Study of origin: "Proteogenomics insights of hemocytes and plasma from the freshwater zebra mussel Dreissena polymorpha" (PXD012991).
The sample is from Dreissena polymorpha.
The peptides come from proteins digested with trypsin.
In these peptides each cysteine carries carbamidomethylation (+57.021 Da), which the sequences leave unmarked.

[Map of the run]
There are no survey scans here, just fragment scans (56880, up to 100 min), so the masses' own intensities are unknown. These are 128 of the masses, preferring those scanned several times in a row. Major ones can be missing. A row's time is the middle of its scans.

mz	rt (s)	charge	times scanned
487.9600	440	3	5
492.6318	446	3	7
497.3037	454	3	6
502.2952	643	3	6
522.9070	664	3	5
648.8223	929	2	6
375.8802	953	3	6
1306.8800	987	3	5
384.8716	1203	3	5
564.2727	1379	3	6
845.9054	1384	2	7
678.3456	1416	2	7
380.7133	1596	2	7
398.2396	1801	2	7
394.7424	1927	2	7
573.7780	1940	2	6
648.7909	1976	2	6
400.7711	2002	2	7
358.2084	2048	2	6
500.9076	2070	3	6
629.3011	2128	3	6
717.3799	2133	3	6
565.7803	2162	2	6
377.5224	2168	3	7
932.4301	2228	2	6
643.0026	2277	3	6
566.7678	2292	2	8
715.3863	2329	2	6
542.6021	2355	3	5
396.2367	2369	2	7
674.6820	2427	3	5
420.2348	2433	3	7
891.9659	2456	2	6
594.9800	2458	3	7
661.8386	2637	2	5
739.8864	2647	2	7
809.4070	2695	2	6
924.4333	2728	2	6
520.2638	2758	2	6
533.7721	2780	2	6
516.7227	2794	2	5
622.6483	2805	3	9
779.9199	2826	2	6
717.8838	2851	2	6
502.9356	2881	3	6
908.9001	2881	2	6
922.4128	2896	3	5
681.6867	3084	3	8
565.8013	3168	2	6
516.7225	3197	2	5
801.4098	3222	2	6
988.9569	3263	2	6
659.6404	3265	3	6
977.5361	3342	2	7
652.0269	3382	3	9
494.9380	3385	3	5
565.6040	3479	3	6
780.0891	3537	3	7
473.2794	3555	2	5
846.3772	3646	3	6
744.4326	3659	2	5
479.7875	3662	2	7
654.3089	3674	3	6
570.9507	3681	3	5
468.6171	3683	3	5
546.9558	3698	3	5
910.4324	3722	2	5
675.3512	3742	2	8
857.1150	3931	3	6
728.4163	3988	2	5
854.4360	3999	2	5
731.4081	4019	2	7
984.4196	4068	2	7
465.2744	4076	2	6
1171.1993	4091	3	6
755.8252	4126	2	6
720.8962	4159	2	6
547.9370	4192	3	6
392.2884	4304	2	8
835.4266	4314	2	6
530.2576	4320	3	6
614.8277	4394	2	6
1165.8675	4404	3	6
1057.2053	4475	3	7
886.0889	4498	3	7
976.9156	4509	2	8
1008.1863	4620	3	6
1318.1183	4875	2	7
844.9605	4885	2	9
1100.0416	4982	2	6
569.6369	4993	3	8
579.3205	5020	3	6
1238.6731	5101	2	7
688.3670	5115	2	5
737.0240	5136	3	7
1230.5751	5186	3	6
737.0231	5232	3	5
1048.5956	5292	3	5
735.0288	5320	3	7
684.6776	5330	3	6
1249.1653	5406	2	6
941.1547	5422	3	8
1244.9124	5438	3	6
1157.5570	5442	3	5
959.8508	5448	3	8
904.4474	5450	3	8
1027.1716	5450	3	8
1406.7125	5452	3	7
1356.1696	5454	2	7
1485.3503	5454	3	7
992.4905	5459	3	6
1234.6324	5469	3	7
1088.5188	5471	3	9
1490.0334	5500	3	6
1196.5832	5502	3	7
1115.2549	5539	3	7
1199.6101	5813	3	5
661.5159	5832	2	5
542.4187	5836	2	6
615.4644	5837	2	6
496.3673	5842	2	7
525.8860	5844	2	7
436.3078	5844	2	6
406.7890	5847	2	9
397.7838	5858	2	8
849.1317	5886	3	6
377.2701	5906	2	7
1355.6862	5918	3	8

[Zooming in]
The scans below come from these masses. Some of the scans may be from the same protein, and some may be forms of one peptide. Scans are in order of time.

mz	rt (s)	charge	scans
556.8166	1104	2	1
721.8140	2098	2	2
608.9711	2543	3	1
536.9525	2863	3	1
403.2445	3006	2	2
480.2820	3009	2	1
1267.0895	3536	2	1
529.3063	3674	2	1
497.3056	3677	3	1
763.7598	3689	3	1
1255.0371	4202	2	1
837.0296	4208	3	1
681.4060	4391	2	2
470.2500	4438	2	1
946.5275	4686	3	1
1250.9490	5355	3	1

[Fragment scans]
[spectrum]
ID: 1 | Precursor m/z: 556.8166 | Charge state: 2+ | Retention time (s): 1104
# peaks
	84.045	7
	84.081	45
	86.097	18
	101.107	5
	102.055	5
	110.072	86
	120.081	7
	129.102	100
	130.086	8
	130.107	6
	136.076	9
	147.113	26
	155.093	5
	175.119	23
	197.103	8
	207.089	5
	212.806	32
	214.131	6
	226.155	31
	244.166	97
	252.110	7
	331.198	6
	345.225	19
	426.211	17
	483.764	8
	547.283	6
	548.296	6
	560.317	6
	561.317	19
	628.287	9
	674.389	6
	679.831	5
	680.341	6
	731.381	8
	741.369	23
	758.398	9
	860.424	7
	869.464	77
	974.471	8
Identified fragments: y1 at 147.113, y2 at 244.166, b2 at 214.131, b4 at 426.211, b6 at 628.287, b7 at 741.369, b8 at 869.464, b9++ at 483.764, y1-H2O at 129.102, y1-NH3 at 130.086, y2-H2O at 226.155, b2-NH3 at 197.103, Imm-K-NH3 at 84.081, Imm-L/I at 86.097, Imm-K at 101.107, y1-H2O isotope at 130.107
Best hit: GRPDMALKPK
Confidence: 95%
Source protein: Peptidase C14 caspase domain-containing protein (DPMN_182361, A0A9D4I2I5)

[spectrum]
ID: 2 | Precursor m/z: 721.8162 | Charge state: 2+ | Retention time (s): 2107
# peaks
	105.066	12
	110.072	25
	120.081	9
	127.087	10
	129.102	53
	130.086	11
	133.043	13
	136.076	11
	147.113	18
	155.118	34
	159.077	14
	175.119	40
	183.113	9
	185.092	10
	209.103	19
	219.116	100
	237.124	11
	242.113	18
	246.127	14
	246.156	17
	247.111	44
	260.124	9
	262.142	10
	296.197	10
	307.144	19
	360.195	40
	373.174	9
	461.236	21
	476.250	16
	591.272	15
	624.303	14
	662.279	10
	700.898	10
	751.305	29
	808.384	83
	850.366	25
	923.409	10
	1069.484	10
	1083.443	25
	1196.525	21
Identified fragments: y1 at 147.113, y2 at 262.142, y4 at 461.236, y5 at 624.303, y7 at 808.384, y8 at 923.409, y9 at 1083.443, y10 at 1196.525, b2 at 247.111, b3 at 360.195, y1-H2O at 129.102, y1-NH3 at 130.086, y3-NH3 at 373.174, b2-CH4SO at 183.113, b3-CH4SO at 296.197, a2 at 219.116, internal PS at 185.092, internal PSYAQD at 662.279, Imm-C(cam) at 133.043, Imm-Y at 136.076
Best hit: M(+15.99)VICDPSYAQDK
Confidence: 99%
Source protein: Rab GDP dissociation inhibitor (DPMN_121140, A0A9D4GSZ6)

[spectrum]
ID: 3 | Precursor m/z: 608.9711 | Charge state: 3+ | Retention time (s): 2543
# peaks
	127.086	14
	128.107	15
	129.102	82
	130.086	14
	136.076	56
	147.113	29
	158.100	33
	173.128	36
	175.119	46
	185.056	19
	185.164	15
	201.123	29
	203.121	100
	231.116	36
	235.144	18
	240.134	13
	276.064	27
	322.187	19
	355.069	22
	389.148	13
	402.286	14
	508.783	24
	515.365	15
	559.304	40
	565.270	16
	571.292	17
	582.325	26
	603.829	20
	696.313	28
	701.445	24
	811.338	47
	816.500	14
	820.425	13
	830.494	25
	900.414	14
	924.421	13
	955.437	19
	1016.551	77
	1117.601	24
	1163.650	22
Identified fragments: none made
Best hit: not identified

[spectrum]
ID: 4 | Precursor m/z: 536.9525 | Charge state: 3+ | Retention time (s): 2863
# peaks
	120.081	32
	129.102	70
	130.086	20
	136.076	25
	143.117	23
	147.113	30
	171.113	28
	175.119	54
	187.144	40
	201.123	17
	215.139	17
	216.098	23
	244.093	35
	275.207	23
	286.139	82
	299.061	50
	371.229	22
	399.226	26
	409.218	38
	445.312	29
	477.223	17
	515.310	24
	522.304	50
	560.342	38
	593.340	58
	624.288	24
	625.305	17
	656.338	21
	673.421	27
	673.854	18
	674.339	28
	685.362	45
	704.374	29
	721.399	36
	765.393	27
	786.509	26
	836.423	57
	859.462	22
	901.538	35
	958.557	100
Identified fragments: y1 at 175.119, y3 at 409.218, y4 at 522.304, y5 at 593.340, y6 at 721.399, y7 at 836.423, y6-NH3 at 704.374, b6-H2O at 656.338, Imm-Y at 136.076
Best hit: M(+15.99)KSPLTVDQALYAR
Confidence: 90%
Source protein: Uncharacterized protein (DPMN_013757, A0A9D4S3Y4)
Apparently also in the isolation window: IGDLIDGLKK/2 at m/z 536.32, with y1 at 147.113, b2 at 171.113, y2 at 275.207, b3 at 286.139, b4 at 399.226, y4 at 445.312, y5 at 560.342, y6 at 673.421, y7 at 786.509, y8 at 901.538, y9 at 958.557

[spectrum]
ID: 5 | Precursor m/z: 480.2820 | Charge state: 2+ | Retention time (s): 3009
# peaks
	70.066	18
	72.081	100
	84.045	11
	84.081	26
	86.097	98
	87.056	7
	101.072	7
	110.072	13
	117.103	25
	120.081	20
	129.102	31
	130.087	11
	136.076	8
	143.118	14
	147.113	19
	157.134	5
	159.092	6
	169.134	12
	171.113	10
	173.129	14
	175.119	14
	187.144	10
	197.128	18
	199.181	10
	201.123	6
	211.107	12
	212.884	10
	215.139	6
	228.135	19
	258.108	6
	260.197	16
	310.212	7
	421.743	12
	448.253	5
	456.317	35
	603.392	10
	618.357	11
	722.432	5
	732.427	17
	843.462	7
Identified fragments: y1 at 147.113, y2 at 260.197, y4 at 456.317, y5 at 603.392, y6 at 732.427, b2 at 228.135, y1-H2O at 129.102, y1-NH3 at 130.087, y7-NH3 at 843.462, y7-H2O++ at 421.743, b2-NH3 at 211.107, internal PV-CO at 169.134, internal PV at 197.128, internal QE at 258.108, internal PVI at 310.212, Imm-P at 70.066, Imm-V at 72.081, Imm-E-H2O at 84.045, Imm-K-NH3 at 84.081, Imm-L/I at 86.097, Imm-Q at 101.072, Imm-F at 120.081
Best hit: VQEFPVIK
Confidence: 99%
Source protein: Adenosine kinase (DPMN_025566, A0A9D4LPI6)

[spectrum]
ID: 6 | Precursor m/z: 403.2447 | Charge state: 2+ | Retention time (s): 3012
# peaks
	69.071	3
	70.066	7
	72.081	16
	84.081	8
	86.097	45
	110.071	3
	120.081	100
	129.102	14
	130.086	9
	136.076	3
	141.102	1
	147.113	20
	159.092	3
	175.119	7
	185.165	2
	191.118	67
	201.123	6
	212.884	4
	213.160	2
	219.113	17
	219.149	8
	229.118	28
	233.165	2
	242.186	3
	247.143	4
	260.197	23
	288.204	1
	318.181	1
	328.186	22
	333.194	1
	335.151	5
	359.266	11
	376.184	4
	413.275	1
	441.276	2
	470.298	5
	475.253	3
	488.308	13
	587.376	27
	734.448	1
Identified fragments: y1 at 147.113, y2 at 260.197, y3 at 359.266, y4 at 488.308, y5 at 587.376, y6 at 734.448, b2 at 219.113, b3 at 318.181, y1-H2O at 129.102, y1-NH3 at 130.086, y2-H2O at 242.186, y4-H2O at 470.298, a2 at 191.118, internal VL-CO at 185.165, internal VE-CO at 201.123, internal VL at 213.160, internal FV-CO at 219.149, internal VE at 229.118, internal FV at 247.143, internal VEV at 328.186, internal FVE at 376.184, internal FVEV at 475.253, Imm-V at 72.081, Imm-K-NH3 at 84.081, Imm-L/I at 86.097, Imm-F at 120.081
Best hit: AFVEVLK
Confidence: 99%
Source protein: Peptidase C14 caspase domain-containing protein (DPMN_182361, A0A9D4I2I5)

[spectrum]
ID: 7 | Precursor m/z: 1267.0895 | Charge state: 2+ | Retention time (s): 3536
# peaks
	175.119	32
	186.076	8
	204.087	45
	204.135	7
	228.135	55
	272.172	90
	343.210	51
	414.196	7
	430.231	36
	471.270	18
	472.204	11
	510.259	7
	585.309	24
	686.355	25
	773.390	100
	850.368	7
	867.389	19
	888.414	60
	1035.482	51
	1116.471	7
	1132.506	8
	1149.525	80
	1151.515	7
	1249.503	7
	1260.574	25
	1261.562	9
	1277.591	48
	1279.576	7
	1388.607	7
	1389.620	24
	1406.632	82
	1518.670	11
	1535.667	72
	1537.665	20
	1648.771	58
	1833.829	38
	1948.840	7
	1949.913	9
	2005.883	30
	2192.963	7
Identified fragments: none made
Best hit: no confident match

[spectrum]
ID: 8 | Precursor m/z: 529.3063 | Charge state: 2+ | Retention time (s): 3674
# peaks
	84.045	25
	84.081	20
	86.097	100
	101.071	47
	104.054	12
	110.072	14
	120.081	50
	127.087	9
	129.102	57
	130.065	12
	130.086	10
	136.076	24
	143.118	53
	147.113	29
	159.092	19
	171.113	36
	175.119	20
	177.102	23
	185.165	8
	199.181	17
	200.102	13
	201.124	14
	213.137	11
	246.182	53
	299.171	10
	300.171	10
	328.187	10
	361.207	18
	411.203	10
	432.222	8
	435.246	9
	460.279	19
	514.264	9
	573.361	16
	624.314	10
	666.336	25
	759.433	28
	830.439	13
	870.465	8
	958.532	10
Identified fragments: y1 at 147.113, y2 at 246.182, y3 at 361.207, y4 at 460.279, y5 at 573.361, y6 at 759.433, y8 at 958.532, b2 at 171.113, b3 at 299.171, y1-H2O at 129.102, y1-NH3 at 130.086, y7-NH3 at 870.465, y7-H2O++ at 435.246, a2 at 143.118, internal AQ at 200.102, internal WL at 300.171, internal LVD at 328.187, internal WLVD at 514.264, Imm-Q-NH3 at 84.045, Imm-K-NH3 at 84.081, Imm-L/I at 86.097, Imm-Q at 101.071, Imm-W at 159.092
Best hit: VAQWLVDVK
Confidence: 99%
Source protein: Adenosine kinase (DPMN_025566, A0A9D4LPI6)

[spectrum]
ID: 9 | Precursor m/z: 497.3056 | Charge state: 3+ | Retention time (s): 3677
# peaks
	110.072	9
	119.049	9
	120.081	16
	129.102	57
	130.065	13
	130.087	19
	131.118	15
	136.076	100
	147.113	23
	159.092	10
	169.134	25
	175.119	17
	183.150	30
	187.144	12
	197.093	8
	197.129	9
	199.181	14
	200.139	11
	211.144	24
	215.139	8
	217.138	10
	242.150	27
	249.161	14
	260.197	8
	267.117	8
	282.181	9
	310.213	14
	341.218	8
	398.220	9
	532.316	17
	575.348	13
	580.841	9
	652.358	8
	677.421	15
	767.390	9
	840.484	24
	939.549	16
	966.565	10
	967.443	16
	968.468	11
Identified fragments: y1 at 147.113, y6 at 677.421, y7 at 840.484, y8 at 939.549, y10++ at 575.348, b2 at 242.150, b3 at 341.218, y1-H2O at 129.102, y1-NH3 at 130.087, internal VPL at 310.213, Imm-Y at 136.076
Best hit: LQVPLVYSTLTKK
Confidence: 99%
Source protein: Peptidase C14 caspase domain-containing protein (DPMN_182361, A0A9D4I2I5)

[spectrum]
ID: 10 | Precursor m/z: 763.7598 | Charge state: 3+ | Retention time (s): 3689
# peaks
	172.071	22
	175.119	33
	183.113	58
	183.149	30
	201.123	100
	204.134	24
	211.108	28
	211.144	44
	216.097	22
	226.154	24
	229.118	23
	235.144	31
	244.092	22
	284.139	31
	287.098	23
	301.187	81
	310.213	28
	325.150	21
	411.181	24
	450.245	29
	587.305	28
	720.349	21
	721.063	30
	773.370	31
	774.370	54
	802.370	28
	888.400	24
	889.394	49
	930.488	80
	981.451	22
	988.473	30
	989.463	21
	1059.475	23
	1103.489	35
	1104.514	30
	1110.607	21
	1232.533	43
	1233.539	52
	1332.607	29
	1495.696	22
Identified fragments: y7 at 720.349, y9 at 930.488, y20+++ at 721.063, b2 at 226.154, y2-NH3 at 201.123
Best hit: KPPLVIFLAQDHPIGTTENAK
Confidence: 60%
Source protein: Peptidase C14 caspase domain-containing protein (DPMN_182361, A0A9D4I2I5), if the peptide is right

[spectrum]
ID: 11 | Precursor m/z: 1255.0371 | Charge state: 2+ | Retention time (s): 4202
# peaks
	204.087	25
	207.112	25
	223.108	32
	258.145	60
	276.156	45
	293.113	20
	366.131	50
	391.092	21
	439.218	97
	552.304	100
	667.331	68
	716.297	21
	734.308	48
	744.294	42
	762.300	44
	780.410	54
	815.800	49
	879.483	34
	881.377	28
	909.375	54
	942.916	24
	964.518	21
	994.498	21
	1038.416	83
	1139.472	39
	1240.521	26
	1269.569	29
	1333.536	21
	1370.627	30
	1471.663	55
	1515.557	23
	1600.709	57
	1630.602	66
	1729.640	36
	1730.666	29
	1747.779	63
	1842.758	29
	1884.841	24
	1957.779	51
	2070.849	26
Identified fragments: y2 at 276.156, y3 at 439.218, y4 at 552.304, y5 at 667.331, y6 at 780.410, y7 at 879.483, y8 at 994.498, y10 at 1269.569, y11 at 1370.627, y12 at 1471.663, y13 at 1600.709, y14 at 1747.779, y15 at 1884.841, y15++ at 942.916, b3 at 366.131, b7 at 762.300, b8 at 909.375, b9 at 1038.416, b10 at 1139.472, b11 at 1240.521, b13 at 1515.557, b14 at 1630.602, b14++ at 815.800, b15 at 1729.640, b16 at 1842.758, b17 at 1957.779, b18 at 2070.849, y2-H2O at 258.145, b7-H2O at 744.294, a2 at 223.108, a7 at 734.308, a8 at 881.377, internal YE at 293.113, internal CDD at 391.092
Best hit: SYDATSHFETTCDDVLDLYEK
Confidence: 99%
Source protein: Rab GDP dissociation inhibitor (DPMN_121140, A0A9D4GSZ6)

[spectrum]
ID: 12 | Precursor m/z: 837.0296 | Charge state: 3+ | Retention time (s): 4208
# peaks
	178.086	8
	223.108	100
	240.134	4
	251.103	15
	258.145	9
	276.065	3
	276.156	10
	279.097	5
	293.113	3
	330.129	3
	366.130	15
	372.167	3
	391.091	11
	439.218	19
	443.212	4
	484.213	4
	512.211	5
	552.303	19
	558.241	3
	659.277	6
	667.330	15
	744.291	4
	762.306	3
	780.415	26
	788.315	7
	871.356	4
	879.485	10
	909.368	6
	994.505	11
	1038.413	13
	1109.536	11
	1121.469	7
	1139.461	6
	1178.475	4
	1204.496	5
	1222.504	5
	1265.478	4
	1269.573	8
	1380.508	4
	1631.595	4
Same neutral mass as scan 11, in a different charge state and at about the same time. Shared peaks include that scan's y2, y3, y4, y5, y6, y7, y8 and y10.
Identified fragments: y2 at 276.156, y3 at 439.218, y4 at 552.303, y5 at 667.330, y6 at 780.415, y7 at 879.485, y8 at 994.505, y9 at 1109.536, y10 at 1269.573, b2 at 251.103, b3 at 366.130, b7 at 762.306, b8 at 909.368, b9 at 1038.413, b10 at 1139.461, y2-H2O at 258.145, b7-H2O at 744.291, b11-H2O at 1222.504, a2 at 223.108, internal CD at 276.065, internal YD at 279.097, internal YE at 293.113, internal DDV at 330.129, internal SHF at 372.167, internal CDD at 391.091, internal DDVL at 443.212
Best hit: SYDATSHFETTCDDVLDLYEK
Confidence: 99%
Source protein: Rab GDP dissociation inhibitor (DPMN_121140, A0A9D4GSZ6)

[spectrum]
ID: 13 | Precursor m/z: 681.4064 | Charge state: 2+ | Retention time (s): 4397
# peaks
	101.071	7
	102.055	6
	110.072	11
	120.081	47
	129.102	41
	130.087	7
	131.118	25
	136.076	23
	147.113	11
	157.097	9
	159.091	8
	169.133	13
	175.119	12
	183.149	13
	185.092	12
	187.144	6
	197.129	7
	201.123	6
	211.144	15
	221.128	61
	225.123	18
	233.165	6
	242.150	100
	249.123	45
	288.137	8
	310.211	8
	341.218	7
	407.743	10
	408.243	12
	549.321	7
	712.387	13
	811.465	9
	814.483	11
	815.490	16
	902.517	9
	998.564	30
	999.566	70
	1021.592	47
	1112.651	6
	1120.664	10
Against scan 9, this peptide measures about 128.10 Da lighter. Recurring here: that scan's b2, b3 and y1. Moved by the same mass: scan 9's y6 to 549.321 (y5 here), y7 to 712.387 (y6 here), y8 to 811.465 (y7 here).
Identified fragments: y1 at 147.113, y5 at 549.321, y6 at 712.387, y7 at 811.465, y9 at 1021.592, y10 at 1120.664, b2 at 242.150, b3 at 341.218, y1-H2O at 129.102, y1-NH3 at 130.087, b2-NH3 at 225.123, internal VPL at 310.211, Imm-Q at 101.071, Imm-Y at 136.076
Best hit: LQVPLVYSTLTK
Confidence: 99%
Source protein: Peptidase C14 caspase domain-containing protein (DPMN_182361, A0A9D4I2I5)

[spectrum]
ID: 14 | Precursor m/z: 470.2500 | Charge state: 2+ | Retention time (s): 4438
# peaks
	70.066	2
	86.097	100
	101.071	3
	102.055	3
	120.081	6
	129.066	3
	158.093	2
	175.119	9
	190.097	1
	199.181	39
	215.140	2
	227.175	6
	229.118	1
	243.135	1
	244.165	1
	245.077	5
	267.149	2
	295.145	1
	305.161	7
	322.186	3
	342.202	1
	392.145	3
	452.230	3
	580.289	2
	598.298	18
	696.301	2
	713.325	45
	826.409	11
Identified fragments: y1 at 175.119, y2 at 322.186, y4 at 598.298, y5 at 713.325, y6 at 826.409, b2 at 227.175, b3 at 342.202, y1-NH3 at 158.093, y2-NH3 at 305.161, y3-NH3 at 452.230, y4-H2O at 580.289, y5-NH3 at 696.301, a2 at 199.181, internal LD at 229.118, internal DE at 245.077, internal FF-CO at 267.149, internal FF at 295.145, internal DEF at 392.145, Imm-L/I at 86.097, Imm-E at 102.055, Imm-F at 120.081
Best hit: LLDEFFR
Confidence: 99%
Source protein: Peptidase C14 caspase domain-containing protein (DPMN_182361, A0A9D4I2I5)

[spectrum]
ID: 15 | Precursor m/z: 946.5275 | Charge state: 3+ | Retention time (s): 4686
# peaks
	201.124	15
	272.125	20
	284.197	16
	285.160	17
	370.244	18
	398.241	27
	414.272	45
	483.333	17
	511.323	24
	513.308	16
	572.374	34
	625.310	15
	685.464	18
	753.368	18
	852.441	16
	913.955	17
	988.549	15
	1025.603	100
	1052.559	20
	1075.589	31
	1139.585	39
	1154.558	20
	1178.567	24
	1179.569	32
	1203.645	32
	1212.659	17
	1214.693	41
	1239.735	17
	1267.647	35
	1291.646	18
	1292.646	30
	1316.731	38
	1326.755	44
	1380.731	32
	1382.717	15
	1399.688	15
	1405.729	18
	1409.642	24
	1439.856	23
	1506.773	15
Identified fragments: y5 at 572.374, y6 at 685.464, y9 at 1025.603, y9++ at 513.308, y11 at 1239.735, y12 at 1326.755, y13 at 1439.856, y22++ at 1212.659, b4 at 414.272, b5 at 511.323, y22-H2O++ at 1203.645, b12-H2O at 1267.647, b13-H2O at 1380.731, a5 at 483.333, internal LS at 201.124
Best hit: SVKVPTDADQLMLLSTLPQDLPSLKK
Confidence: 90%
Source protein: Peptidase C14 caspase domain-containing protein (DPMN_182361, A0A9D4I2I5)
Apparently also in the isolation window: ILGAGVLQSSLVQGM(+15.99)VFR/2 at m/z 946.03, with b3 at 284.197, y5 at 625.310, y7 at 852.441, y9 at 1052.559, y10 at 1139.585

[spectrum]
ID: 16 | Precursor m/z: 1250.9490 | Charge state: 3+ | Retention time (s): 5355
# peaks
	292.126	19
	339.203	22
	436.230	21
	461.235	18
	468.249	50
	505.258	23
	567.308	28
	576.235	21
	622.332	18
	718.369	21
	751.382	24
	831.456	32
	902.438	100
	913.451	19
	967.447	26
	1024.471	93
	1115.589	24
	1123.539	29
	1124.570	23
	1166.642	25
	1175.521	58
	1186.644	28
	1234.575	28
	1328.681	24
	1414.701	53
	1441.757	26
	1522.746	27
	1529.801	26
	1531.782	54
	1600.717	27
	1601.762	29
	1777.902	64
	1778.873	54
Identified fragments: y7 at 902.438, y11 at 1328.681, y12 at 1441.757, y21++ at 1166.642, y29++ at 1531.782, b5 at 576.235, y29-H2O++ at 1522.746
Best hit: IM(+15.99)AEDIVDTN(+0.98)GAGDAFVGGFLAQLIQGKPLEECVR
Confidence: 55%
Source protein: Adenosine kinase (DPMN_025566, A0A9D4LPI6), if the peptide is right

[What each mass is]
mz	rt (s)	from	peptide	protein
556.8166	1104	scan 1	GRPDMALKPK	Peptidase C14 caspase domain-containing protein (A0A9D4I2I5)
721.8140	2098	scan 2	M(+15.99)VICDPSYAQDK	Rab GDP dissociation inhibitor (A0A9D4GSZ6)
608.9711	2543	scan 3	not assigned	-
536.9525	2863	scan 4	M(+15.99)KSPLTVDQALYAR	Uncharacterized protein (A0A9D4S3Y4)
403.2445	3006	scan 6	AFVEVLK	Peptidase C14 caspase domain-containing protein (A0A9D4I2I5)
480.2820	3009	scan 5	VQEFPVIK	Adenosine kinase (A0A9D4LPI6)
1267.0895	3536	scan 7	not assigned	-
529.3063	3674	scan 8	VAQWLVDVK	Adenosine kinase (A0A9D4LPI6)
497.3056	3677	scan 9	LQVPLVYSTLTKK	Peptidase C14 caspase domain-containing protein (A0A9D4I2I5)
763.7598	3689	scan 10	KPPLVIFLAQDHPIGTTENAK (uncertain)	Peptidase C14 caspase domain-containing protein (A0A9D4I2I5), if the peptide is right
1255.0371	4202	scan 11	SYDATSHFETTCDDVLDLYEK	Rab GDP dissociation inhibitor (A0A9D4GSZ6)
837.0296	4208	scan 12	SYDATSHFETTCDDVLDLYEK	Rab GDP dissociation inhibitor (A0A9D4GSZ6)
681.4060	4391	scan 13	LQVPLVYSTLTK	Peptidase C14 caspase domain-containing protein (A0A9D4I2I5)
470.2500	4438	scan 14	LLDEFFR	Peptidase C14 caspase domain-containing protein (A0A9D4I2I5)
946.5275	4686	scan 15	SVKVPTDADQLMLLSTLPQDLPSLKK	Peptidase C14 caspase domain-containing protein (A0A9D4I2I5)
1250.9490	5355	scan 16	IM(+15.99)AEDIVDTN(+0.98)GAGDAFVGGFLAQLIQGKPLEECVR (uncertain)	Adenosine kinase (A0A9D4LPI6), if the peptide is right

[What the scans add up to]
- Scans 1, 6, 9, 13, 14 and 15: 6 peptides of Peptidase C14 caspase domain-containing protein (DPMN_182361, A0A9D4I2I5). These scans cover residues 66-72, 149-158, 187-212, 250-256 and 294-306 of its 319 residues. Scan 10 may belong here too.
- Scans 2, 11 and 12: 2 peptides of Rab GDP dissociation inhibitor (DPMN_121140, A0A9D4GSZ6). These scans cover residues 280-291 and 404-424 of its 443 residues.
- Scans 5 and 8: 2 peptides of Adenosine kinase (DPMN_025566, A0A9D4LPI6). These scans cover residues 99-107 and 304-311 of its 370 residues. Scan 16 may belong here too.